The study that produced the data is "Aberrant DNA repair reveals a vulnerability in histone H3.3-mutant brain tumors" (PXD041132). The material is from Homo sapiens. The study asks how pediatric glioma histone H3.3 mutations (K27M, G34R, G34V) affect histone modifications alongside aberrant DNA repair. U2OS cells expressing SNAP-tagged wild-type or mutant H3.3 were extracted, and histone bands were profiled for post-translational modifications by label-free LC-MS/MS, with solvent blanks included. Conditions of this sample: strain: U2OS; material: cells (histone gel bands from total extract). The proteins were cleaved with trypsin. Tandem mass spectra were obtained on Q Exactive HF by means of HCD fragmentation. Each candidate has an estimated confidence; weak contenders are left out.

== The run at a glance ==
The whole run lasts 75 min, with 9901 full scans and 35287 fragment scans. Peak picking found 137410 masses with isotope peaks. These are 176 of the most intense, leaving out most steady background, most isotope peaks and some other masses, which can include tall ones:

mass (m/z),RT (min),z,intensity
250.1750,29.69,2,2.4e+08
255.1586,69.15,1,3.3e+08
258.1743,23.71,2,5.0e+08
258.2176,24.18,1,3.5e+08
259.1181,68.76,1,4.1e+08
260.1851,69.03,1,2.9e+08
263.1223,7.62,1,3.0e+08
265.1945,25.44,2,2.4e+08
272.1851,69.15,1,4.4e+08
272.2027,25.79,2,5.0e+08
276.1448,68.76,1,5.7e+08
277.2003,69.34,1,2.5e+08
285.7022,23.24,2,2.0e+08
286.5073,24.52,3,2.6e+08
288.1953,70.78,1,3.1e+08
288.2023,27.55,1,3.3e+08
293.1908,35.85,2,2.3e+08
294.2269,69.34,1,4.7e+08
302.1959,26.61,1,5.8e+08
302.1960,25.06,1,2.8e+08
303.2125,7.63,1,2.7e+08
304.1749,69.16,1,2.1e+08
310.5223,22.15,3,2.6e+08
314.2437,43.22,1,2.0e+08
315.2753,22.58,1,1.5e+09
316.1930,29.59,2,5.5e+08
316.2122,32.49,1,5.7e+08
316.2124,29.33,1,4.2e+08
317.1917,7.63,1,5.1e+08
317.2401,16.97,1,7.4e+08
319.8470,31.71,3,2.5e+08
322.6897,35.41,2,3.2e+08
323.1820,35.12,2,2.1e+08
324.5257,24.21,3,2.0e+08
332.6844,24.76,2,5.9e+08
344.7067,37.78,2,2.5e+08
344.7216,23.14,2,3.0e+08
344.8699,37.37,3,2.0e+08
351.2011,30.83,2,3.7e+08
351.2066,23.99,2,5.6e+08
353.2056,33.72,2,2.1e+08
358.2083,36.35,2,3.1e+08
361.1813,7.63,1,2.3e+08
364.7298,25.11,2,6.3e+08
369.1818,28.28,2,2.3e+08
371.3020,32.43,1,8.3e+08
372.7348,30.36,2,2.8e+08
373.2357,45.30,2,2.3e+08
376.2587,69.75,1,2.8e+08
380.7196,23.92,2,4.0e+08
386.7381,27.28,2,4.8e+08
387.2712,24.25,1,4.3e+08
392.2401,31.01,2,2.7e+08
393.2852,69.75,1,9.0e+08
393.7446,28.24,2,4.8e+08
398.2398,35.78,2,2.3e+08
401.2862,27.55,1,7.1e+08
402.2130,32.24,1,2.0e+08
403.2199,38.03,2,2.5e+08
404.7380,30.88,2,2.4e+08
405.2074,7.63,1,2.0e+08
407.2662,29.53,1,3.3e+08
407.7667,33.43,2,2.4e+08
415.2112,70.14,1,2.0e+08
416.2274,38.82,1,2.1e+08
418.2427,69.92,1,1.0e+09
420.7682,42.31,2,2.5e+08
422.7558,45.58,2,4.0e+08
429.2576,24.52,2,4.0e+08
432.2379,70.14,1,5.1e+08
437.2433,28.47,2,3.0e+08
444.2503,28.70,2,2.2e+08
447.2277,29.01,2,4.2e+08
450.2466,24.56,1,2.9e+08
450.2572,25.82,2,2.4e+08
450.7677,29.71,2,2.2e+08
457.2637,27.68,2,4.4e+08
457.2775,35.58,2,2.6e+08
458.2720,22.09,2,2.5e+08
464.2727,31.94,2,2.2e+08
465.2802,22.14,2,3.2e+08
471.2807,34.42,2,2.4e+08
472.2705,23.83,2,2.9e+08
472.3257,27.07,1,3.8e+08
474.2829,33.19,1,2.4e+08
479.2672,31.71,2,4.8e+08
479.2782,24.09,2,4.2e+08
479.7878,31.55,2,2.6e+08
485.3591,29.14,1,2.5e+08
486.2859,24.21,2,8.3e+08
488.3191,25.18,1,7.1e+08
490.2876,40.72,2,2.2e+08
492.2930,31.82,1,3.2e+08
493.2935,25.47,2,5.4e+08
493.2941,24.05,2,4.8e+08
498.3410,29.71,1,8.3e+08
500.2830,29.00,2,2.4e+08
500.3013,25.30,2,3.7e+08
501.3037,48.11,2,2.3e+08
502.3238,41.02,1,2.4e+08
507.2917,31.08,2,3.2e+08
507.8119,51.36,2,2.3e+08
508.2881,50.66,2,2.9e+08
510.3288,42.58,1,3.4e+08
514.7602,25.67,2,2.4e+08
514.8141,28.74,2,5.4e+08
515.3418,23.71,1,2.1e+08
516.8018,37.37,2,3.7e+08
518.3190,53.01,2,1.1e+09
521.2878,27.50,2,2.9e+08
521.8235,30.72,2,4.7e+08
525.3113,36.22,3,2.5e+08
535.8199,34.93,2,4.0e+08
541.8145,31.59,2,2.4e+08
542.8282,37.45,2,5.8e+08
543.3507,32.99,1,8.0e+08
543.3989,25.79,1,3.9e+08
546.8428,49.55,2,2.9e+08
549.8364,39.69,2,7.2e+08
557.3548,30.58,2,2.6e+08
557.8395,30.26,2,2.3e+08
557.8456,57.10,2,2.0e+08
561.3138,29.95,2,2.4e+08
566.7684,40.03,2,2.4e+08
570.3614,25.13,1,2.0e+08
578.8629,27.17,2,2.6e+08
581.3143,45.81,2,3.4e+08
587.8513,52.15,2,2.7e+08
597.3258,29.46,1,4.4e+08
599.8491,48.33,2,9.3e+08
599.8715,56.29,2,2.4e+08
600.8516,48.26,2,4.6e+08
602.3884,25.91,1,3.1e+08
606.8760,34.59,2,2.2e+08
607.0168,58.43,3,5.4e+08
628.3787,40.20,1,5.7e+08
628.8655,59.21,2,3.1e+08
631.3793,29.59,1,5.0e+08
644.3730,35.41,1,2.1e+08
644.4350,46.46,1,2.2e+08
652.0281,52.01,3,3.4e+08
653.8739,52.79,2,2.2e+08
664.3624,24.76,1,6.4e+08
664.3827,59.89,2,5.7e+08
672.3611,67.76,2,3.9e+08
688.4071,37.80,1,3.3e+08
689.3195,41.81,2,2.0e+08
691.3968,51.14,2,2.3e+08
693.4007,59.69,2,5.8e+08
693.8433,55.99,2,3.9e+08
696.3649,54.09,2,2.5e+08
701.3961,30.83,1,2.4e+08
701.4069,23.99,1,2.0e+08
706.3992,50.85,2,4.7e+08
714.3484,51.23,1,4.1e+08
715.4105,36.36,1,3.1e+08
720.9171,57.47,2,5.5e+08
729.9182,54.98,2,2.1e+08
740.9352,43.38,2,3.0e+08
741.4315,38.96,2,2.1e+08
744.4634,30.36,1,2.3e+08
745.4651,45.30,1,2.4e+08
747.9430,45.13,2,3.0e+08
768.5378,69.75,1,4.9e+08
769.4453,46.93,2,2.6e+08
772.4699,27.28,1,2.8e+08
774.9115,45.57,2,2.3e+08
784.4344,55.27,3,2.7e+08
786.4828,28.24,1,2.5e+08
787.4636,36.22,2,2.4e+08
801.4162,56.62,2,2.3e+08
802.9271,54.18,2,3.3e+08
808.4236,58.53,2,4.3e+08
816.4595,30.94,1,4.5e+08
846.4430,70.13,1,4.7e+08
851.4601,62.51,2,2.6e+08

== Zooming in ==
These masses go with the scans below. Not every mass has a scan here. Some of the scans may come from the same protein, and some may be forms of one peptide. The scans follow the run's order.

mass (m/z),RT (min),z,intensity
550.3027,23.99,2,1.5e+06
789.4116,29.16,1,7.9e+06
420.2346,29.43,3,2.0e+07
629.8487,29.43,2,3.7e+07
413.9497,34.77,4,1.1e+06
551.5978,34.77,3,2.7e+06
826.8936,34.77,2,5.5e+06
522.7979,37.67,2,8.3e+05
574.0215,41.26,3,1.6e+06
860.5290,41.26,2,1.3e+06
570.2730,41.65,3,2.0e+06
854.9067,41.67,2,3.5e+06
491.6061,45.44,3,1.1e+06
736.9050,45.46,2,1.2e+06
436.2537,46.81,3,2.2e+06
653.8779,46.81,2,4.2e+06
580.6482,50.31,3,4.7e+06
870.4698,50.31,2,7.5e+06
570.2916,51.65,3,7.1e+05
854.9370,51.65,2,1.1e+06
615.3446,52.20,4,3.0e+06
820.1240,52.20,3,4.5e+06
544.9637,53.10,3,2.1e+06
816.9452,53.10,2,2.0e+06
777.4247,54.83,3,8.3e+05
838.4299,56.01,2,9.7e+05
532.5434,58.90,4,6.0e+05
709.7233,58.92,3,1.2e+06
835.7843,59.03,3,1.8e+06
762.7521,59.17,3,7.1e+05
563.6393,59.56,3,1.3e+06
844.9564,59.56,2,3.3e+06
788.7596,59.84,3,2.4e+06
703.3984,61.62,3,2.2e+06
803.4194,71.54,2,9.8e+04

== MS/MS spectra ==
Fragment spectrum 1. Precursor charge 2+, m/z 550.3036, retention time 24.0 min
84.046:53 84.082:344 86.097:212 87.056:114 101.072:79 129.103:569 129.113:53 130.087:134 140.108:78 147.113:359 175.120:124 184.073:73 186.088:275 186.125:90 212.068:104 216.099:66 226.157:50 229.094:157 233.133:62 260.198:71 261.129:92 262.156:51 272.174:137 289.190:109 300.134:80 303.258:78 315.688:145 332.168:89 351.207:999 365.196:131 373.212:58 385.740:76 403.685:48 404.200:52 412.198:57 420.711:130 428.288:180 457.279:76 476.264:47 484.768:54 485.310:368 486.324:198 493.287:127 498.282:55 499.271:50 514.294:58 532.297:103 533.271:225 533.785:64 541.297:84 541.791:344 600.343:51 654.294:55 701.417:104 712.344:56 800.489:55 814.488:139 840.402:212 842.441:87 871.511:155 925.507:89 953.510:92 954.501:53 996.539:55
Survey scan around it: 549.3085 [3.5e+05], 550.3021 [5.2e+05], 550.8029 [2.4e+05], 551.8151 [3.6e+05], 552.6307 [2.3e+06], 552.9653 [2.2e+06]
Fragment assignments:
  147.113 y1
  260.198 y2
  800.489 y6
  871.511 y7
  493.287 y8²⁺
  229.094 b2
  300.134 b3
  712.344 b6
  840.402 b7
  420.711 b7²⁺
  953.510 b8
  129.103 y1-H2O
  130.087 y1-NH3
  484.768 y8-NH3²⁺
  212.068 b2-NH3
  412.198 b7-NH3²⁺
  87.056 a1
  925.507 a8
  541.297 parent-H2O²⁺
  541.791 parent-NH3²⁺
  84.046 Q-NH3 immonium
  84.082 K-NH3 immonium
  86.097 L/I immonium
  101.072 Q immonium
  129.113 R immonium
First choice: NNAQRQQIK
Probability correct: 99%
Protein: Annexin A1 (ANXA1, P04083)

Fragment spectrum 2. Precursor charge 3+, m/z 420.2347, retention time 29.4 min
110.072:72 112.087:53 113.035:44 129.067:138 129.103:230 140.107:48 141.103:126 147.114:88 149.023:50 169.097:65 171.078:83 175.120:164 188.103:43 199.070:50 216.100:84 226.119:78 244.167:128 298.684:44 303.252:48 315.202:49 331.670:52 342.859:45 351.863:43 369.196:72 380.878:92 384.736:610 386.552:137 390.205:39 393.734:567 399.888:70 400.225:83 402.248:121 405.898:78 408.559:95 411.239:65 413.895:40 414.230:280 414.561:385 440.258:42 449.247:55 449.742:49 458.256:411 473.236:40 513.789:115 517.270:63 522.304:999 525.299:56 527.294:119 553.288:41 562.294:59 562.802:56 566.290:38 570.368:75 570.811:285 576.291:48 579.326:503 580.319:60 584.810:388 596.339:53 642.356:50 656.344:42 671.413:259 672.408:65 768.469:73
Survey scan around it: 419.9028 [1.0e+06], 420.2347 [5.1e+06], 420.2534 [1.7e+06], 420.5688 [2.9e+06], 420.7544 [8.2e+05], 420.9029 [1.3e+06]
Fragment assignments:
  175.120 y1
  402.248 y3
  517.270 y4
  393.734 y6²⁺
  458.256 y7²⁺
  522.304 y8²⁺
  579.326 y9²⁺
  386.552 y9³⁺
  216.100 b2
  473.236 b4
  656.344 y5-NH3
  449.247 y7-H2O²⁺
  449.742 y7-NH3²⁺
  513.789 y8-NH3²⁺
  570.811 y9-NH3²⁺
  199.070 b2-NH3
  188.103 a2
  414.230 parent-H2O³⁺
  414.561 parent-NH3³⁺
  112.087 R-NH3 immonium
First choice: TNKEIRDINR
Probability correct: 99%
Protein: Annexin A1 (ANXA1, P04083)

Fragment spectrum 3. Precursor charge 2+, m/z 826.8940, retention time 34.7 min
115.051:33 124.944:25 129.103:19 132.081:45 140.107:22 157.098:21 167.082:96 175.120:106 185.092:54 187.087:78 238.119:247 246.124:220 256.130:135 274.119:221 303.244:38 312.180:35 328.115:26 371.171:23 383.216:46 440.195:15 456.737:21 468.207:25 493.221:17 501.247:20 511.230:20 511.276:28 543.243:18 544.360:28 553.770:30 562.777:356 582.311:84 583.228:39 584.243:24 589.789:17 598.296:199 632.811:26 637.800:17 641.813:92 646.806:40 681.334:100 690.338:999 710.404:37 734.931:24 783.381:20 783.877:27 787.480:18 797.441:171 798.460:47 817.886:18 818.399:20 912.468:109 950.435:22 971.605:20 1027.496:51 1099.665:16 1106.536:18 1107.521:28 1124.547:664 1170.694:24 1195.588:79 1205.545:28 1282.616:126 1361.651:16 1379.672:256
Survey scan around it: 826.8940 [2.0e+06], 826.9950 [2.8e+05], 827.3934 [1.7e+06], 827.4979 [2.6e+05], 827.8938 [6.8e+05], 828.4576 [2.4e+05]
Fragment assignments:
  175.120 y1
  312.180 y2
  383.216 y3
  511.276 y4
  582.311 y5
  710.404 y6
  797.441 y7
  912.468 y8
  456.737 y8²⁺
  1027.496 y9
  1124.547 y10
  562.777 y10²⁺
  1195.588 y11
  598.296 y11²⁺
  1282.616 y12
  641.813 y12²⁺
  1379.672 y13
  690.338 y13²⁺
  783.381 y14²⁺
  274.119 b2
  371.171 b3
  1106.536 y10-H2O
  1107.521 y10-NH3
  553.770 y10-H2O²⁺
  589.789 y11-NH3²⁺
  632.811 y12-H2O²⁺
  1361.651 y13-H2O
  681.334 y13-H2O²⁺
  440.195 b4-H2O
  511.230 b5-H2O
  246.124 a2
  817.886 parent-H2O²⁺
  157.098 internal-PS-CO
  167.082 internal-PS-H2O
  185.092 internal-PS
  238.119 internal-PSA-H2O
  256.130 internal-PSA
  328.115 internal-PDD
  468.207 internal-PSAPD
  543.243 internal-PDDSK
  783.877 y14²⁺+i
First choice: SWPSAPDDSKAQAHR
Probability correct: 99%
Protein: PDZ and LIM domain protein 4 (PDLIM4, P50479)

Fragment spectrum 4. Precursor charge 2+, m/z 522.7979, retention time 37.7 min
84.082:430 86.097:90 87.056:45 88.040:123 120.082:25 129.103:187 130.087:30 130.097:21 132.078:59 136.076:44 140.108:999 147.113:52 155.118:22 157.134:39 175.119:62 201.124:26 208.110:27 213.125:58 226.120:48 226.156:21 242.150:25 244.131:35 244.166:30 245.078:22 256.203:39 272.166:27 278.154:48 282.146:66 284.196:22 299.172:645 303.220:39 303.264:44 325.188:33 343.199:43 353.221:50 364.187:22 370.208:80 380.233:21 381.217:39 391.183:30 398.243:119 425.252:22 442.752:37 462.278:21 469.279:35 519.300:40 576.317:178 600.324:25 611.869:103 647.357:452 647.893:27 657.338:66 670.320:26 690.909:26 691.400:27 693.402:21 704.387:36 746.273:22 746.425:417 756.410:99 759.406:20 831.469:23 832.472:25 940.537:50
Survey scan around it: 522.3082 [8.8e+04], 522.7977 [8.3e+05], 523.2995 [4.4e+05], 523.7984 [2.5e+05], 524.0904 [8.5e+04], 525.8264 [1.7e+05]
Fragment assignments:
  147.113 y1
  278.154 y2
  462.278 y3
  519.300 y4
  576.317 y5
  647.357 y6
  746.425 y7
  299.172 b2
  398.243 b3
  469.279 b4
  129.103 y1-H2O
  130.087 y1-NH3
  282.146 b2-NH3
  380.233 b3-H2O
  381.217 b3-NH3
  87.056 a1
  370.208 internal-AGGK[Propionyl]
  84.082 K-NH3 immonium
First choice: NK[Propionyl]VAGGK[Propionyl]MK
Probability correct: 90%
Protein: Probable ATP-dependent RNA helicase DDX47 (DDX47, Q9H0S4)

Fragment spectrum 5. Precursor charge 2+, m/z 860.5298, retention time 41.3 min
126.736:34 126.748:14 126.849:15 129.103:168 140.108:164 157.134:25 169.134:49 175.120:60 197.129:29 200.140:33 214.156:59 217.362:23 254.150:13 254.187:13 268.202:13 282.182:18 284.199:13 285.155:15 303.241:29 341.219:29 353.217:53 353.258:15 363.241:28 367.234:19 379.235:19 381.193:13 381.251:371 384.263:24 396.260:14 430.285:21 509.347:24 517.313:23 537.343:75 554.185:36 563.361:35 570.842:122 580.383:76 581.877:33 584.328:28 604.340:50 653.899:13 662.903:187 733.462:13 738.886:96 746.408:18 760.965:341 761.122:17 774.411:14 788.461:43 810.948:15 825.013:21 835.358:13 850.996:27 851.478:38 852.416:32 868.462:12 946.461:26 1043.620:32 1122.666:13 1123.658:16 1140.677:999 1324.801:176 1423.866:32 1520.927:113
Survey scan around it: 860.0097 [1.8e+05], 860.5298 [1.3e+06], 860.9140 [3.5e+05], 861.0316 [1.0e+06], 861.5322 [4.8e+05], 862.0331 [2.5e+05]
Fragment assignments:
  175.120 y1
  1324.801 y13
  662.903 y13²⁺
  1423.866 y14
  1520.927 y15
  760.965 y15²⁺
  200.140 b2
  396.260 b4
  509.347 b5
  653.899 y13-H2O²⁺
  379.235 b4-NH3
  282.182 internal-LPA
  353.217 internal-PALA
  381.251 internal-APVI
First choice: KAPVISSTPKLPALAAR
Probability correct: 90%
Protein: ATPase MORC2 (MORC2, Q9Y6X9)

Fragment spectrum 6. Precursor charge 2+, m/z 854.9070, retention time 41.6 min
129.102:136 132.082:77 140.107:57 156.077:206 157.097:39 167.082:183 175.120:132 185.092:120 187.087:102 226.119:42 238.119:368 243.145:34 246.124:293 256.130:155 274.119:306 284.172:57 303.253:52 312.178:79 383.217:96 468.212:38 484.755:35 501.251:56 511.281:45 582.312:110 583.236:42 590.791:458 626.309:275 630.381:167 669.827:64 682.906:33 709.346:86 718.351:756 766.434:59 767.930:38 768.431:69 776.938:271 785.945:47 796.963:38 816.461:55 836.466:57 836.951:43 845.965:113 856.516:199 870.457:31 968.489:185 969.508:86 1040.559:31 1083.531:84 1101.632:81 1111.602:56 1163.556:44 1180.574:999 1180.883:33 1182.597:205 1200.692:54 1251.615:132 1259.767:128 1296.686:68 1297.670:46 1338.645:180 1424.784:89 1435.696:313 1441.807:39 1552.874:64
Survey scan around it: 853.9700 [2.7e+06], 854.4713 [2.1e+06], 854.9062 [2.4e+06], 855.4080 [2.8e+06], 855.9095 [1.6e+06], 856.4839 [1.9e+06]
Against scan 3, the neutral mass is about 56.03 Da heavier. Recurring here: that scan's b2, y1, y2, y3 and y5. Shifted by that mass, divided by the ion's charge: scan 3's y6 to 766.434, y8 to 968.489, y8²⁺ to 484.755, y9 to 1083.531, y10 to 1180.574.
Fragment assignments:
  175.120 y1
  312.178 y2
  383.217 y3
  582.312 y5
  766.434 y6
  968.489 y8
  484.755 y8²⁺
  1083.531 y9
  1180.574 y10
  590.791 y10²⁺
  1251.615 y11
  626.309 y11²⁺
  1338.645 y12
  669.827 y12²⁺
  1435.696 y13
  718.351 y13²⁺
  274.119 b2
  1163.556 y10-NH3
  709.346 y13-H2O²⁺
  246.124 a2
  157.097 internal-PS-CO
  167.082 internal-PS-H2O
  185.092 internal-PS
  238.119 internal-PSA-H2O
  256.130 internal-PSA
  468.212 internal-PSAPD
  583.236 internal-PSAPDD
First choice: SWPSAPDDSK[Propionyl]AQAHR
Probability correct: 90%
Protein: PDZ and LIM domain protein 4 (PDLIM4, P50479)

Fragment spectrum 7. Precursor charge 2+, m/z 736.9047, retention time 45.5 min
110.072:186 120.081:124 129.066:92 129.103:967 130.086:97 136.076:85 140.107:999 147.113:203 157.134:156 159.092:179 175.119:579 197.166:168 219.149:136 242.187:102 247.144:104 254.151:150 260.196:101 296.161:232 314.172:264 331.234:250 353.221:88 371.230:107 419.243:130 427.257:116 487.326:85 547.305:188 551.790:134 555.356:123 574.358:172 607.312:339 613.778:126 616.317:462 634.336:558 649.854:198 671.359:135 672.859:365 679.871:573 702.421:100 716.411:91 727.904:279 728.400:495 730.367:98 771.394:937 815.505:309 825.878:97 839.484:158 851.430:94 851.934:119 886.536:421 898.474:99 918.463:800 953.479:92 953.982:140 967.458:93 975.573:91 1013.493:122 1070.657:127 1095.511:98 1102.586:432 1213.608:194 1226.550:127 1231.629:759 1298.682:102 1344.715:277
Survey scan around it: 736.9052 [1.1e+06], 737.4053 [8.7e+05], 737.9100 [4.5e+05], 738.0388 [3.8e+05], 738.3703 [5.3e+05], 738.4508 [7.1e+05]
Fragment assignments:
  175.119 y1
  419.243 y3
  547.305 y4
  634.336 y5
  771.394 y6
  918.463 y7
  1102.586 y8
  551.790 y8²⁺
  1231.629 y9
  616.317 y9²⁺
  1344.715 y10
  672.859 y10²⁺
  242.187 b2
  371.230 b3
  555.356 b4
  702.421 b5
  839.484 b6
  649.854 b10²⁺
  1213.608 y9-H2O
  607.312 y9-H2O²⁺
  353.221 b3-H2O
  727.904 parent-H2O²⁺
  728.400 parent-NH3²⁺
  296.161 internal-EK[Propionyl]-H2O
  314.172 internal-EK[Propionyl]
  427.257 internal-IEK[Propionyl]
  110.072 H immonium
  120.081 F immonium
First choice: KIEK[Propionyl]FHSQLMR
Probability correct: 90%
Protein: Signal recognition particle 9 kDa protein (SRP9, P49458)

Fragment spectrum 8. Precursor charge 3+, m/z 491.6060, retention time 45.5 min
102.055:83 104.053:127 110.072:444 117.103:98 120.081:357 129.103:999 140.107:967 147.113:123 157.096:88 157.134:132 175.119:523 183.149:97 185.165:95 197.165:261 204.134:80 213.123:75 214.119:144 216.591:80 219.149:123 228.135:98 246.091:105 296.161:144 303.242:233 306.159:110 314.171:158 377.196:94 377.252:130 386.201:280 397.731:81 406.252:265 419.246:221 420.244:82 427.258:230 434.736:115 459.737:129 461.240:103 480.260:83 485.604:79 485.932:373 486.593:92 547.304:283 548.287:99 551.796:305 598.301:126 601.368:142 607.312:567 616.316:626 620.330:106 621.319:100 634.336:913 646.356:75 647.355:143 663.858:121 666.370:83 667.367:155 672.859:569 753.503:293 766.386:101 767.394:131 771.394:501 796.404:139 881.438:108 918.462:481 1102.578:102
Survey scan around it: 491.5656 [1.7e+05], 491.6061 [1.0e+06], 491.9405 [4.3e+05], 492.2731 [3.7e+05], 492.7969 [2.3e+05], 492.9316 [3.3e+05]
The same neutral mass as scan 7, in a different charge state and at about the same time. Recurring here: that scan's y4, y5, y6, y7, y8, y8²⁺, y9²⁺ and y10²⁺.
Fragment assignments:
  175.119 y1
  306.159 y2
  419.246 y3
  547.304 y4
  634.336 y5
  771.394 y6
  386.201 y6²⁺
  918.462 y7
  459.737 y7²⁺
  1102.578 y8
  551.796 y8²⁺
  616.316 y9²⁺
  672.859 y10²⁺
  420.244 b6²⁺
  377.196 y6-H2O²⁺
  607.312 y9-H2O²⁺
  663.858 y10-H2O²⁺
  485.604 parent-H2O³⁺
  485.932 parent-NH3³⁺
  296.161 internal-EK[Propionyl]-H2O
  314.171 internal-EK[Propionyl]
  427.258 internal-IEK[Propionyl]
  461.240 internal-EK[Propionyl]F
  598.301 internal-EK[Propionyl]FH
  102.055 E immonium
  104.053 M immonium
  110.072 H immonium
  120.081 F immonium
First choice: KIEK[Propionyl]FHSQLMR
Probability correct: 90%
Protein: Signal recognition particle 9 kDa protein (SRP9, P49458)

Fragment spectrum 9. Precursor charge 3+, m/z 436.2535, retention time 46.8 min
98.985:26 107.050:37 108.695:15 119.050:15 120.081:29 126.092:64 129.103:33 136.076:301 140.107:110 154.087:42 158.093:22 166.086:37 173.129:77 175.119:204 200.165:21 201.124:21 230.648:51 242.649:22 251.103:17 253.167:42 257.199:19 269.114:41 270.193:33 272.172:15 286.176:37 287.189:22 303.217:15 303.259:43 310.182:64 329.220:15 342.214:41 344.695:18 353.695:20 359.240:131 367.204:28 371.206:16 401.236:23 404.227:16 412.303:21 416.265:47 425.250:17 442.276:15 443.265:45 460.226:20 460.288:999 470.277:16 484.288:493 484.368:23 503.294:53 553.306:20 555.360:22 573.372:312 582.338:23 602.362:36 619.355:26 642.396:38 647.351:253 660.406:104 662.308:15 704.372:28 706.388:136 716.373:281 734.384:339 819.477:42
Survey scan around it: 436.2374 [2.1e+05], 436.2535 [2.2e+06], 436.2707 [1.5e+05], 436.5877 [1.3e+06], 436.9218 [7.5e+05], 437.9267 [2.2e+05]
Fragment assignments:
  175.119 y1
  359.240 y2
  460.288 y3
  230.648 y3²⁺
  573.372 y4
  287.189 y4²⁺
  660.406 y5
  270.193 b2
  484.288 b4
  242.649 b4²⁺
  647.351 b5
  734.384 b6
  158.093 y1-NH3
  342.214 y2-NH3
  442.276 y3-H2O
  443.265 y3-NH3
  555.360 y4-H2O
  642.396 y5-H2O
  253.167 b2-NH3
  716.373 b6-H2O
  619.355 a5
  706.388 a6
  173.129 internal-SI-CO
  201.124 internal-SI
  251.103 internal-YS
  286.176 internal-TK[Propionyl]
  371.206 internal-RVD
  136.076 Y immonium
First choice: IRVDYSITK[Propionyl]R
Probability correct: 90%
Protein: Transformer-2 protein homolog alpha (TRA2A, Q13595)

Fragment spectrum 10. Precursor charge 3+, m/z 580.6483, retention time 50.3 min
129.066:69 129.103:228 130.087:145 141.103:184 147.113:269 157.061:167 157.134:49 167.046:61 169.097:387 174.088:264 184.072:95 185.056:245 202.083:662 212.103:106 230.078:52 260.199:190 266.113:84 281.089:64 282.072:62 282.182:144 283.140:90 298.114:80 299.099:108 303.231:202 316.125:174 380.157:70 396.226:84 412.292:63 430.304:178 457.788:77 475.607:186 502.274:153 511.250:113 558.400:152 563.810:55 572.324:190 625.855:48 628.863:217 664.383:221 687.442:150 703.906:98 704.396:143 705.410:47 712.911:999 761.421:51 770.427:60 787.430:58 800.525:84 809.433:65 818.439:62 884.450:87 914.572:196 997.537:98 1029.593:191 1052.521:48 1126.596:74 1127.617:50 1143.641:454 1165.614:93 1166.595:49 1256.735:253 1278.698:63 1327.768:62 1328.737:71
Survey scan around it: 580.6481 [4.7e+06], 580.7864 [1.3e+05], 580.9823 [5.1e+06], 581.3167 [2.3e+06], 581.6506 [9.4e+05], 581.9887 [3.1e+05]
Fragment assignments:
  147.113 y1
  260.199 y2
  430.304 y4
  558.400 y5
  687.442 y6
  800.525 y7
  914.572 y8
  457.788 y8²⁺
  1029.593 y9
  1143.641 y10
  572.324 y10²⁺
  1256.735 y11
  628.863 y11²⁺
  1327.768 y12
  664.383 y12²⁺
  712.911 y13²⁺
  475.607 y13³⁺
  202.083 b2
  316.125 b3
  129.103 y1-H2O
  130.087 y1-NH3
  412.292 y4-H2O
  563.810 y10-NH3²⁺
  703.906 y13-H2O²⁺
  704.396 y13-NH3²⁺
  761.421 y14-NH3²⁺
  184.072 b2-H2O
  185.056 b2-NH3
  298.114 b3-H2O
  299.099 b3-NH3
  174.088 a2
  141.103 internal-PA-CO
  169.097 internal-PA
  212.103 internal-NP
  230.078 internal-ND
  282.182 internal-PAL
  283.140 internal-NPA
  396.226 internal-NPAL
  511.250 internal-PALND
First choice: NSNPALNDNLEKGLLK
Probability correct: 99%
Protein: Chloride intracellular channel protein 1 (CLIC1, O00299)

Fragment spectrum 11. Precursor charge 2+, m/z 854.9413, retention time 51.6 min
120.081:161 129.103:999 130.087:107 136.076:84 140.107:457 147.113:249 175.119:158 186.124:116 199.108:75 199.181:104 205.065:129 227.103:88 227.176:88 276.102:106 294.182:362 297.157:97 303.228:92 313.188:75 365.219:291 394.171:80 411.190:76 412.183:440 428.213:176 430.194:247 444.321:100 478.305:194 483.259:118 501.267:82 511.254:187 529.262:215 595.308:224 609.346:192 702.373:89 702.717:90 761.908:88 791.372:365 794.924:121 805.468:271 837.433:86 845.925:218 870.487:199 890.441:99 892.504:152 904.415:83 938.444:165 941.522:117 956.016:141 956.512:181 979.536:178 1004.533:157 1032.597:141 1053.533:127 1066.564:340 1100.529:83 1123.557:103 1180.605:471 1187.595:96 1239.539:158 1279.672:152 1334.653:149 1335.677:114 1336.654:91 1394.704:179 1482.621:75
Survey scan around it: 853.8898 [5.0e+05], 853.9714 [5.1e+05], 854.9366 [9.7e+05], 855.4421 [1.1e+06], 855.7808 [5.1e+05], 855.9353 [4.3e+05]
Fragment assignments:
  147.113 y1
  294.182 y2
  365.219 y3
  478.305 y4
  609.346 y5
  805.468 y7
  892.504 y8
  979.536 y9
  1066.564 y10
  1180.605 y11
  1279.672 y12
  1394.704 y13
  761.908 y14²⁺
  430.194 b4
  529.262 b5
  904.415 b9
  1100.529 b11
  129.103 y1-H2O
  130.087 y1-NH3
  297.157 b3-H2O
  412.183 b4-H2O
  511.254 b5-H2O
  501.267 a5
  845.925 parent-H2O²⁺
  186.124 internal-GK
  120.081 F immonium
First choice: EGKDVNSSSPVMLAFK
Probability correct: 90%
Protein: Translin-associated protein X (TSNAX, Q99598)
Probably mixed in: ILDQGEDFPASEMTR (2+, m/z 854.90): y1 175.119, b2 227.176, y7 791.372, y8 938.444, y11 1239.539, y13 1482.621

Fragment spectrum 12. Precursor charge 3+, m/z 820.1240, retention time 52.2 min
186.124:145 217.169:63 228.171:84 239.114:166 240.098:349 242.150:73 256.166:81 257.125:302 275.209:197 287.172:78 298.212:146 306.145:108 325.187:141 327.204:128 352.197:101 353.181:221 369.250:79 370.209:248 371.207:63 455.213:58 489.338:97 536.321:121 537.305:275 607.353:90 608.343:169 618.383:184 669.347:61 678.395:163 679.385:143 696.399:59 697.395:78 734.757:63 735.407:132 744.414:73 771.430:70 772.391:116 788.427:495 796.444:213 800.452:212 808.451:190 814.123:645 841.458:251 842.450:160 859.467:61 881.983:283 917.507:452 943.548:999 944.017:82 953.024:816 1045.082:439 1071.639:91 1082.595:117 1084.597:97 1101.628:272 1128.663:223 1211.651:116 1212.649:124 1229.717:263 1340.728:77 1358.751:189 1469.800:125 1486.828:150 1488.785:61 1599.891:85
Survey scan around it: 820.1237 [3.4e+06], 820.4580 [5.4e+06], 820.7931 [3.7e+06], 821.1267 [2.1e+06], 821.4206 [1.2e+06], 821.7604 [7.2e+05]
Fragment assignments:
  275.209 y2
  489.338 y4
  618.383 y5
  943.548 y8
  1071.639 y9
  536.321 y9²⁺
  1128.663 y10
  1229.717 y11
  1358.751 y12
  1486.828 y13
  1599.891 y14
  800.452 y14²⁺
  881.983 y15²⁺
  917.507 y16²⁺
  953.024 y17²⁺
  1045.082 y18²⁺
  1101.628 y19²⁺
  734.757 y19³⁺
  257.125 b2
  370.209 b3
  696.399 b6
  859.467 b7
  1340.728 y12-H2O
  1469.800 y13-NH3
  735.407 y13-NH3²⁺
  944.017 y17-H2O²⁺
  239.114 b2-H2O
  240.098 b2-NH3
  352.197 b3-H2O
  353.181 b3-NH3
  537.305 b4-NH3
  607.353 b5-H2O
  608.343 b5-NH3
  678.395 b6-H2O
  679.385 b6-NH3
  841.458 b7-H2O
  842.450 b7-NH3
  1082.595 b9-H2O
  1211.651 b10-H2O
  814.123 parent-H2O³⁺
  186.124 internal-GK
  228.171 internal-K[Propionyl]A-CO
  242.150 internal-QI
  256.166 internal-K[Propionyl]A
  287.172 internal-TGK
  298.212 internal-IK[Propionyl]
  306.145 internal-AAY
  327.204 internal-K[Propionyl]AA
  369.250 internal-IK[Propionyl]A
  455.213 internal-PLDE
  669.347 internal-PLDETL
  1212.649 b10-H2O+i
First choice: QQIK[Propionyl]AAYLQETGKPLDETLKK
Probability correct: 90%
Protein: Annexin A1 (ANXA1, P04083)

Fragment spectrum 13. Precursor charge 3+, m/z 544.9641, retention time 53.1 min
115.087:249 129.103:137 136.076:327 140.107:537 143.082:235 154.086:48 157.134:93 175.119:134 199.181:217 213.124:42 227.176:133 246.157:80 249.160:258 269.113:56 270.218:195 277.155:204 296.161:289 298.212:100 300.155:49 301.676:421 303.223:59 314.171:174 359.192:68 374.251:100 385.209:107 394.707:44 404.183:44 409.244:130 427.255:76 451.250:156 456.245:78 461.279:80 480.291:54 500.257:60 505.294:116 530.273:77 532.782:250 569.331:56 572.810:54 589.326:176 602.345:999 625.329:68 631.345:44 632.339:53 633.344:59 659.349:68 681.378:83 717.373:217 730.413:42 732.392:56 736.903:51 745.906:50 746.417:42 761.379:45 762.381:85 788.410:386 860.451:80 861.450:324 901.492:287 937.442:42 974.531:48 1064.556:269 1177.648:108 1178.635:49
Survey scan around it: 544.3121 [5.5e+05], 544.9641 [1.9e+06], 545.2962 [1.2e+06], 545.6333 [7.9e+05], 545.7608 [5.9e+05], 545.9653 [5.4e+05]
Fragment assignments:
  175.119 y1
  246.157 y2
  374.251 y3
  505.294 y4
  602.345 y5
  301.676 y5²⁺
  717.373 y6
  359.192 y6²⁺
  788.410 y7
  394.707 y7²⁺
  901.492 y8
  451.250 y8²⁺
  1064.556 y9
  532.782 y9²⁺
  1177.648 y10
  589.326 y10²⁺
  681.378 y11²⁺
  745.906 y12²⁺
  143.082 b2
  456.245 b4
  569.331 b5
  732.392 b6
  736.903 y12-H2O²⁺
  115.087 a2
  249.160 internal-LY-CO
  270.218 internal-K[Propionyl]L-CO
  277.155 internal-LY
  296.161 internal-EK[Propionyl]-H2O
  298.212 internal-K[Propionyl]L
  300.155 internal-LAD
  314.171 internal-EK[Propionyl]
  385.209 internal-AEK[Propionyl]
  409.244 internal-EK[Propionyl]L-H2O
  427.255 internal-EK[Propionyl]L
  461.279 internal-K[Propionyl]LY
  136.076 Y immonium
First choice: AAEK[Propionyl]LYLADPMKAR
Probability correct: 90%
Protein: Signal recognition particle 9 kDa protein (SRP9, P49458)

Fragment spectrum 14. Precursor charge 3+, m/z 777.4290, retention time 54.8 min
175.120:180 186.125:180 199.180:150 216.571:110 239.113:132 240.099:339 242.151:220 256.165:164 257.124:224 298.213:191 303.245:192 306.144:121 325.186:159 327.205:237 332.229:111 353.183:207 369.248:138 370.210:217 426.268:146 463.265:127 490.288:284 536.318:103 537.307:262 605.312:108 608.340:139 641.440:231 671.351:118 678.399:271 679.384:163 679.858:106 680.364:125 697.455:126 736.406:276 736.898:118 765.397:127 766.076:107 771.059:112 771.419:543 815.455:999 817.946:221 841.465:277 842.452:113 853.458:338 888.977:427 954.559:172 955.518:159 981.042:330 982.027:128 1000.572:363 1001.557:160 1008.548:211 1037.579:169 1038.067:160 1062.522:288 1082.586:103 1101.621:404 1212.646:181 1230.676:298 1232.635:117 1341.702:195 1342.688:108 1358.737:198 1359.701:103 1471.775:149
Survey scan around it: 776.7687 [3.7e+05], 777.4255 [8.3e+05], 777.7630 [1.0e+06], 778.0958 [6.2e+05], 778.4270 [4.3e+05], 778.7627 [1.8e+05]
Relative to scan 12, this peptide measures about 128.09 Da lighter. Shared peaks include that scan's b2 and b3. Moved by the same mass: that scan's y5 to 490.288 (y4 here), y8 to 815.455 (y7 here), y10 to 1000.572 (y9 here), y11 to 1101.621 (y10 here), y12 to 1230.676 (y11 here).
Fragment assignments:
  490.288 y4
  605.312 y5
  815.455 y7
  1000.572 y9
  1101.621 y10
  1230.676 y11
  1358.737 y12
  679.858 y12²⁺
  736.406 y13²⁺
  817.946 y14²⁺
  853.458 y15²⁺
  888.977 y16²⁺
  981.042 y17²⁺
  1037.579 y18²⁺
  257.124 b2
  370.210 b3
  463.265 y8-H2O²⁺
  1341.702 y12-NH3
  671.351 y12-NH3²⁺
  239.113 b2-H2O
  240.099 b2-NH3
  353.183 b3-NH3
  536.318 b4-H2O
  537.307 b4-NH3
  608.340 b5-NH3
  678.399 b6-H2O
  679.384 b6-NH3
  841.465 b7-H2O
  842.452 b7-NH3
  954.559 b8-H2O
  955.518 b8-NH3
  1082.586 b9-H2O
  1212.646 b10-NH3
  771.419 parent-H2O³⁺
  186.125 internal-GK
  242.151 internal-QI
  256.165 internal-K[Propionyl]A
  298.213 internal-IK[Propionyl]
  306.144 internal-AAY
  327.205 internal-K[Propionyl]AA
  680.364 y12²⁺+i
First choice: QQIK[Propionyl]AAYLQETGKPLDETLK
Probability correct: 90%
Protein: Annexin A1 (ANXA1, P04083)

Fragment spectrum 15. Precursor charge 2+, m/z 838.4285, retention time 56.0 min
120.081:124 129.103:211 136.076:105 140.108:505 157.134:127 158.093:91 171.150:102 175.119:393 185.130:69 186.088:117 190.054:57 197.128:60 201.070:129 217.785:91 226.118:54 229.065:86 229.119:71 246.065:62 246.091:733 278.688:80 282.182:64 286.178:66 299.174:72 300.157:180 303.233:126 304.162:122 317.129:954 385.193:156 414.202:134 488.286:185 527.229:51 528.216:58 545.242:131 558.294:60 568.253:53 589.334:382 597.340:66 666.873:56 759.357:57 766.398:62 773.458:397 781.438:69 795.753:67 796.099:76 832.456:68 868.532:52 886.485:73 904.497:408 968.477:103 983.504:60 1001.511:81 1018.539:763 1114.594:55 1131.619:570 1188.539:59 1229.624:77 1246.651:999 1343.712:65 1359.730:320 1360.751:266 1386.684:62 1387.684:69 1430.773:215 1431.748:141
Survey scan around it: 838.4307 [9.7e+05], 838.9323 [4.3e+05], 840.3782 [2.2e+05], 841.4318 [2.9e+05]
Fragment assignments:
  175.119 y1
  304.162 y2
  488.286 y3
  589.334 y4
  773.458 y5
  904.497 y6
  1018.539 y7
  1131.619 y8
  1246.651 y9
  1359.730 y10
  1430.773 y11
  246.091 b2
  317.129 b3
  545.242 b5
  158.093 y1-NH3
  886.485 y6-H2O
  1001.511 y7-NH3
  1114.594 y8-NH3
  1229.624 y9-NH3
  229.065 b2-NH3
  527.229 b5-H2O
  528.216 b5-NH3
  157.134 internal-AL-CO
  185.130 internal-AL
  186.088 internal-NA
  229.119 internal-LD
  286.178 internal-K[Propionyl]T
  299.174 internal-NAL
  300.157 internal-ALD
  414.202 internal-NALD
First choice: MNALDLNMK[Propionyl]TK[Propionyl]ER
Probability correct: 90%
Protein: Heme oxygenase 2 (HMOX2, P30519)

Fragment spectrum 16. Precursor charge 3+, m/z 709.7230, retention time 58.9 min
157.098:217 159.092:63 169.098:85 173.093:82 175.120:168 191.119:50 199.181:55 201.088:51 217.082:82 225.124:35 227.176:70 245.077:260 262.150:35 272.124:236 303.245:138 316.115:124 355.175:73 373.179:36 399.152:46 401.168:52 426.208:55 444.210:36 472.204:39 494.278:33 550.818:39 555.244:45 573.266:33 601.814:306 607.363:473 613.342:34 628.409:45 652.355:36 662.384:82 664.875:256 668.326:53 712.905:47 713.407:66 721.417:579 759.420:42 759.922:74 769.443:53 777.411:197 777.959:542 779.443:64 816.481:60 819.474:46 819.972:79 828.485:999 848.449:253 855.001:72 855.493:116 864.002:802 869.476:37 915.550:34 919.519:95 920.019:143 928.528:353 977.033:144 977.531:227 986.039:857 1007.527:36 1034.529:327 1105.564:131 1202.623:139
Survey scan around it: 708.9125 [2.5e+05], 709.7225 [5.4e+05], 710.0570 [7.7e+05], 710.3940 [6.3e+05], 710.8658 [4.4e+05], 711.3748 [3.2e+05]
Fragment assignments:
  175.120 y1
  494.278 y8²⁺
  550.818 y9²⁺
  607.363 y10²⁺
  664.875 y11²⁺
  721.417 y12²⁺
  777.959 y13²⁺
  828.485 y14²⁺
  864.002 y15²⁺
  928.528 y16²⁺
  986.039 y17²⁺
  157.098 b2
  272.124 b3
  401.168 b4
  472.204 b5
  977.033 b18²⁺
  869.476 y7-NH3
  712.905 y12-NH3²⁺
  769.443 y13-NH3²⁺
  819.474 y14-H2O²⁺
  819.972 y14-NH3²⁺
  855.001 y15-H2O²⁺
  855.493 y15-NH3²⁺
  919.519 y16-H2O²⁺
  920.019 y16-NH3²⁺
  977.531 y17-NH3²⁺
  555.244 b6-H2O
  668.326 b7-H2O
  444.210 a5
  173.093 internal-AT
  199.181 internal-II-CO
  201.088 internal-EA
  217.082 internal-DE-CO
  227.176 internal-II
  245.077 internal-DE
  316.115 internal-DEA
  713.407 y12-NH3²⁺+i
First choice: GVDEATIIDILTKRNNAQR
Probability correct: 99%
Protein: Annexin A1 (ANXA1, P04083)

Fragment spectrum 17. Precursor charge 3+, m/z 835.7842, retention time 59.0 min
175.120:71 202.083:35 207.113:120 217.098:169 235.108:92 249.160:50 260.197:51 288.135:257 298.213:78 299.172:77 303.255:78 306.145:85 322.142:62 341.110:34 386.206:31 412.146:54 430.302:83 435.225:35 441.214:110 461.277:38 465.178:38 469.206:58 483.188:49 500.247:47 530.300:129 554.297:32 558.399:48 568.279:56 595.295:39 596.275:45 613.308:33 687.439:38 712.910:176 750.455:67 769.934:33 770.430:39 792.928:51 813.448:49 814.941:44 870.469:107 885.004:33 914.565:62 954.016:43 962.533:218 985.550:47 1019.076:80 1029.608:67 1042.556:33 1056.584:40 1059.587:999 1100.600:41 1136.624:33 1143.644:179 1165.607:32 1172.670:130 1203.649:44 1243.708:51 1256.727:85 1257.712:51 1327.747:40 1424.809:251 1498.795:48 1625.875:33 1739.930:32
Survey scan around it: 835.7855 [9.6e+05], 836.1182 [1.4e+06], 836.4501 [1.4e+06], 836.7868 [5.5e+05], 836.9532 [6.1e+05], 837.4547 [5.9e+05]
Against scan 10, the neutral mass is about 765.41 Da heavier. Shared peaks include that scan's y5, y6, y8, y9, y10, y11, y12 and y13²⁺.
Fragment assignments:
  260.197 y2
  430.302 y4
  558.399 y5
  687.439 y6
  914.565 y8
  1029.608 y9
  1143.644 y10
  1256.727 y11
  1327.747 y12
  1424.809 y13
  712.910 y13²⁺
  769.934 y14²⁺
  1625.875 y15
  813.448 y15²⁺
  1739.930 y16
  870.469 y16²⁺
  962.533 y17²⁺
  1019.076 y18²⁺
  1100.600 y19²⁺
  235.108 b2
  306.145 b3
  469.206 b4
  954.016 y17-NH3²⁺
  217.098 b2-H2O
  288.135 b3-H2O
  207.113 a2
  441.214 a4
  202.083 internal-NS
  298.213 internal-IK[Propionyl]
  299.172 internal-K[Propionyl]N
  322.142 internal-SAY
  386.206 internal-K[Propionyl]NS
  435.225 internal-SAYI
  461.277 internal-YIK[Propionyl]
  500.247 internal-K[Propionyl]NSN
  770.430 y14²⁺+i
First choice: FSAYIK[Propionyl]NSNPALNDNLEKGLLK
Probability correct: 90%
Protein: Chloride intracellular channel protein 1 (CLIC1, O00299)

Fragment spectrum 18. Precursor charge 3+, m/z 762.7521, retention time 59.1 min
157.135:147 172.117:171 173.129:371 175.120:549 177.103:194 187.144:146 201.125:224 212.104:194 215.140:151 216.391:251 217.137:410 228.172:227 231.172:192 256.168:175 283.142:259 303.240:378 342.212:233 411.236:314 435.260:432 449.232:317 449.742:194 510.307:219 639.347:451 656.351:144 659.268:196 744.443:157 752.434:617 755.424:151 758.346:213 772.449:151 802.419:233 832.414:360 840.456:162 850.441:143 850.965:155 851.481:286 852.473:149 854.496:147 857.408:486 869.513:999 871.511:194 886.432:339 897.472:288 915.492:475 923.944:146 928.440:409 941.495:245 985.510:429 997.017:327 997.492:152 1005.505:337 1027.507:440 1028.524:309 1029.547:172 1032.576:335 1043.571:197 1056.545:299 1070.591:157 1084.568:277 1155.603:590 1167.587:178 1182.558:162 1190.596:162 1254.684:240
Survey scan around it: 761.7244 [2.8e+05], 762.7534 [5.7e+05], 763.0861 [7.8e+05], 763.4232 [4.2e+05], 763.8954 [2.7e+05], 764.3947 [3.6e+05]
Fragment assignments:
  231.172 y2
  772.449 y7
  869.513 y8
  435.260 y8²⁺
  1032.576 y9
  228.172 b2
  886.432 b8
  985.510 b9
  1084.568 b10
  1155.603 b11
  1254.684 b12
  850.441 b16²⁺
  755.424 y7-NH3
  852.473 y8-NH3
  283.142 internal-PNA
  411.236 internal-PNAK
  510.307 internal-PNAKV
  639.347 internal-PNAKVE
  659.268 internal-PPEGYD
First choice: VKPPEGYDVVAVYPNAKVELV
Probability correct: 99%
Protein: PDZ and LIM domain protein 4 (PDLIM4, P50479)

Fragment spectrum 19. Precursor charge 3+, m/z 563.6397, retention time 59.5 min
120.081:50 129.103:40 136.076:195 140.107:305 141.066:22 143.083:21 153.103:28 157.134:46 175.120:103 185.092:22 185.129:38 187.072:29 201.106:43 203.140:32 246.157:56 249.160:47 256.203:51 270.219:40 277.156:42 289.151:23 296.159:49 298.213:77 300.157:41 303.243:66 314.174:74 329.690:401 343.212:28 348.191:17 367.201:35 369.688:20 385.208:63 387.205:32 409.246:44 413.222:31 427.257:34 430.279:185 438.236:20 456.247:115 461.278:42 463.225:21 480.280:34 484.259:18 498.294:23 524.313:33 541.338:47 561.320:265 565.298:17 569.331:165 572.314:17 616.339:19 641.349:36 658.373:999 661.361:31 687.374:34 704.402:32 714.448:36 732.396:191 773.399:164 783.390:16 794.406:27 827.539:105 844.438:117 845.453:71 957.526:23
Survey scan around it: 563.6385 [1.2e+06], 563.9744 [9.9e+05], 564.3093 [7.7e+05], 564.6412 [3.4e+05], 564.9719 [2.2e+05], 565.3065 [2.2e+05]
Relative to scan 13, this peptide measures about 56.03 Da heavier. The peaks in common include that scan's b2, b4, b5, b6, y1 and y2. Moved by the same mass, divided by the ion's charge: that scan's y3 to 430.279, y4 to 561.320, y5 to 658.373, y5²⁺ to 329.690, y6 to 773.399.
Fragment assignments:
  175.120 y1
  246.157 y2
  430.279 y3
  561.320 y4
  658.373 y5
  329.690 y5²⁺
  773.399 y6
  387.205 y6²⁺
  844.438 y7
  957.526 y8
  143.083 b2
  456.247 b4
  569.331 b5
  732.396 b6
  641.349 y5-NH3
  438.236 b4-H2O
  541.338 a5
  704.402 a6
  157.134 internal-LA-CO
  185.129 internal-LA
  187.072 internal-AD
  249.160 internal-LY-CO
  270.219 internal-K[Propionyl]L-CO
  277.156 internal-LY
  296.159 internal-EK[Propionyl]-H2O
  298.213 internal-K[Propionyl]L
  300.157 internal-LAD
  314.174 internal-EK[Propionyl]
  348.191 internal-YLA
  367.201 internal-AEK[Propionyl]-H2O
  385.208 internal-AEK[Propionyl]
  409.246 internal-EK[Propionyl]L-H2O
  413.222 internal-PMK[Propionyl]
  427.257 internal-EK[Propionyl]L
  461.278 internal-K[Propionyl]LY
  484.259 internal-PMK[Propionyl]A
  498.294 internal-AEK[Propionyl]L
  136.076 Y immonium
First choice: AAEK[Propionyl]LYLADPMK[Propionyl]AR
Probability correct: 90%
Protein: Signal recognition particle 9 kDa protein (SRP9, P49458)

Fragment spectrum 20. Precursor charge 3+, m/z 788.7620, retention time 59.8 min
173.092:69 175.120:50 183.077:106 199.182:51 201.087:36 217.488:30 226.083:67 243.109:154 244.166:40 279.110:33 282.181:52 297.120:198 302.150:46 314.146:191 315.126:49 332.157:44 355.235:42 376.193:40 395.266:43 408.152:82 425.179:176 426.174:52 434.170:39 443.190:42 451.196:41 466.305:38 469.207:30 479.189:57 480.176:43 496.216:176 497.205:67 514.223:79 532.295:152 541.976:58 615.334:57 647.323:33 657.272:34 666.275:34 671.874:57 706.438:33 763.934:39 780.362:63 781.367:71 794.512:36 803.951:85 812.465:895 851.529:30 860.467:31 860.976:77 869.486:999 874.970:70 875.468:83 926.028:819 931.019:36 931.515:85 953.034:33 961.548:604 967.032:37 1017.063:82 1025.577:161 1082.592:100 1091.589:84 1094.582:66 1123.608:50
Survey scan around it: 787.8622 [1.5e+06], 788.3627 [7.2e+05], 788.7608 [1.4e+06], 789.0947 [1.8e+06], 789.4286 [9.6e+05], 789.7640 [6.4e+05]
Fragment assignments:
  175.120 y1
  376.193 y4
  532.295 y5
  647.323 y6
  615.334 y11²⁺
  671.874 y12²⁺
  763.934 y13²⁺
  812.465 y14²⁺
  869.486 y15²⁺
  926.028 y16²⁺
  961.548 y17²⁺
  1025.577 y18²⁺
  1082.592 y19²⁺
  201.087 b2
  315.126 b3
  443.190 b4
  514.223 b5
  302.150 y3-NH3
  803.951 y14-NH3²⁺
  860.467 y15-H2O²⁺
  860.976 y15-NH3²⁺
  953.034 y17-NH3²⁺
  1017.063 y18-NH3²⁺
  183.077 b2-H2O
  297.120 b3-H2O
  425.179 b4-H2O
  496.216 b5-H2O
  497.205 b5-NH3
  173.092 a2
  243.109 internal-NQ
  282.181 internal-PK[Propionyl]
  314.146 internal-ANQ
  355.235 internal-LLQ
  395.266 internal-PK[Propionyl]L
First choice: EANQAINPK[Propionyl]LLQLVEDRGSGR
Probability correct: 90%
Protein: Probable ATP-dependent RNA helicase DDX5 (DDX5, P17844)

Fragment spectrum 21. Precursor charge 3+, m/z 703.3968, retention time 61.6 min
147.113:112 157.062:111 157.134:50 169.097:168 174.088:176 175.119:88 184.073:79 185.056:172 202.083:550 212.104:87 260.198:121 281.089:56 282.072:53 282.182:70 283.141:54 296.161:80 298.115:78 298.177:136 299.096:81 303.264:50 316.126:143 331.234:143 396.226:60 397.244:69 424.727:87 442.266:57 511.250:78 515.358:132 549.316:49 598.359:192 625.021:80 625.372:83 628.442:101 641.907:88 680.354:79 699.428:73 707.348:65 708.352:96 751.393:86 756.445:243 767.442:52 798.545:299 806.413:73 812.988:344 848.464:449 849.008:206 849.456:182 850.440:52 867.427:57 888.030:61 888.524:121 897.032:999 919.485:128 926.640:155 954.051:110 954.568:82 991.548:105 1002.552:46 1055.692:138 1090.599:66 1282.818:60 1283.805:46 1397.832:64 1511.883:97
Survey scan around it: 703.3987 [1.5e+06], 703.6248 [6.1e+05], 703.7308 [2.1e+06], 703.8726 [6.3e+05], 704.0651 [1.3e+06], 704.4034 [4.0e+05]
Against scan 10, the neutral mass is about 368.25 Da heavier. Recurring here: that scan's b2, b3, y1 and y2. Shifted by that mass, divided by the ion's charge: that scan's y4 to 798.545 (y7 here), y5 to 926.640 (y8 here), y6 to 1055.692 (y9 here), y8 to 1282.818 (y11 here), y8²⁺ to 641.907 (y11²⁺ here).
Fragment assignments:
  147.113 y1
  260.198 y2
  331.234 y3
  515.358 y4
  628.442 y5
  798.545 y7
  926.640 y8
  1055.692 y9
  1282.818 y11
  641.907 y11²⁺
  1397.832 y12
  699.428 y12²⁺
  1511.883 y13
  756.445 y13²⁺
  812.988 y14²⁺
  897.032 y16²⁺
  598.359 y16³⁺
  954.051 y17²⁺
  202.083 b2
  316.126 b3
  888.030 y16-H2O²⁺
  888.524 y16-NH3²⁺
  184.073 b2-H2O
  185.056 b2-NH3
  298.115 b3-H2O
  299.096 b3-NH3
  174.088 a2
  169.097 internal-PA
  212.104 internal-NP
  282.182 internal-PAL
  283.141 internal-NPA
  396.226 internal-NPAL
  511.250 internal-PALND
First choice: NSNPALNDNLEKGLLK[Propionyl]ALK
Probability correct: 90%
Protein: Chloride intracellular channel protein 1 (CLIC1, O00299)

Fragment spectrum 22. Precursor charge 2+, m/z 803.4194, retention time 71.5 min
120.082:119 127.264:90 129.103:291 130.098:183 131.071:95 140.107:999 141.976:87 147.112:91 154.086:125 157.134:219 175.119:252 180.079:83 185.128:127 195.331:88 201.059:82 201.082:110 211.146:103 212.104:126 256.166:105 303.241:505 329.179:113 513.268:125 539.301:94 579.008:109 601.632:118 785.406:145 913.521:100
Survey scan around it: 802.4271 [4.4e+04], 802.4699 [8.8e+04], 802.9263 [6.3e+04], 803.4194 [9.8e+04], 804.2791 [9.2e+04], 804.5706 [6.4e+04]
Fragment assignments: none made
First choice: no peptide assigned

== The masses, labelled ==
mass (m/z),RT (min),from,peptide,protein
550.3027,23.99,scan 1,NNAQRQQIK,ANXA1
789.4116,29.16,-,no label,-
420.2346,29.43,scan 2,TNKEIRDINR,ANXA1
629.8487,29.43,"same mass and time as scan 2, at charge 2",TNKEIRDINR,ANXA1
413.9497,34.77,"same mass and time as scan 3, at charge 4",SWPSAPDDSKAQAHR,PDLIM4
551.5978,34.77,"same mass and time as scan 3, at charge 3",SWPSAPDDSKAQAHR,PDLIM4
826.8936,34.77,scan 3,SWPSAPDDSKAQAHR,PDLIM4
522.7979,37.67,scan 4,NK[Propionyl]VAGGK[Propionyl]MK,DDX47
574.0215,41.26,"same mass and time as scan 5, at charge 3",KAPVISSTPKLPALAAR,MORC2
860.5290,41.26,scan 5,KAPVISSTPKLPALAAR,MORC2
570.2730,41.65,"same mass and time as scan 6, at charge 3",SWPSAPDDSK[Propionyl]AQAHR,PDLIM4
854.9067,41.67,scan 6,SWPSAPDDSK[Propionyl]AQAHR,PDLIM4
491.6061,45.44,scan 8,KIEK[Propionyl]FHSQLMR,SRP9
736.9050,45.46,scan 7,KIEK[Propionyl]FHSQLMR,SRP9
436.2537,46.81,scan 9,IRVDYSITK[Propionyl]R,TRA2A
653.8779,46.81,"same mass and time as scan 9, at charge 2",IRVDYSITK[Propionyl]R,TRA2A
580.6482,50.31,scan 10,NSNPALNDNLEKGLLK,CLIC1
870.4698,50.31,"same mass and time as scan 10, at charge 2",NSNPALNDNLEKGLLK,CLIC1
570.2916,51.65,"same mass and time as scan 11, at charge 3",EGKDVNSSSPVMLAFK,TSNAX
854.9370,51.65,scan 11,EGKDVNSSSPVMLAFK,TSNAX
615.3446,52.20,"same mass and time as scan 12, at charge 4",QQIK[Propionyl]AAYLQETGKPLDETLKK,ANXA1
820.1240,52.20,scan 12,QQIK[Propionyl]AAYLQETGKPLDETLKK,ANXA1
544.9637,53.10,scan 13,AAEK[Propionyl]LYLADPMKAR,SRP9
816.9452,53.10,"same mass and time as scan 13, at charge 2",AAEK[Propionyl]LYLADPMKAR,SRP9
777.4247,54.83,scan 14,QQIK[Propionyl]AAYLQETGKPLDETLK,ANXA1
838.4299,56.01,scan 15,MNALDLNMK[Propionyl]TK[Propionyl]ER,HMOX2
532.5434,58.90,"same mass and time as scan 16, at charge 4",GVDEATIIDILTKRNNAQR,ANXA1
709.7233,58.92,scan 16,GVDEATIIDILTKRNNAQR,ANXA1
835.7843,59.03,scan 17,FSAYIK[Propionyl]NSNPALNDNLEKGLLK,CLIC1
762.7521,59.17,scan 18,VKPPEGYDVVAVYPNAKVELV,PDLIM4
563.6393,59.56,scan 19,AAEK[Propionyl]LYLADPMK[Propionyl]AR,SRP9
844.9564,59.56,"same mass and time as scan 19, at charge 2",AAEK[Propionyl]LYLADPMK[Propionyl]AR,SRP9
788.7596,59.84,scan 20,EANQAINPK[Propionyl]LLQLVEDRGSGR,DDX5
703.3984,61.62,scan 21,NSNPALNDNLEKGLLK[Propionyl]ALK,CLIC1
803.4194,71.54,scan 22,no label,-

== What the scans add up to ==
- Scans 1, 2, 12, 14 and 16: 5 peptides of Annexin A1 (ANXA1, P04083). These scans cover residues 59-98 and 145-154 of its 346 residues.
- Scans 3, 6 and 18: 2 peptides of PDZ and LIM domain protein 4 (PDLIM4, P50479). These scans cover residues 87-101 and 310-330 of its 330 residues.
- Scans 7, 8, 13 and 19: 2 peptides of Signal recognition particle 9 kDa protein (SRP9, P49458). These scans cover residues 13-26 and 61-71 of its 86 residues.
- Scans 10, 17 and 21: 3 peptides of Chloride intracellular channel protein 1 (CLIC1, O00299). These scans cover residues 114-138 of its 241 residues.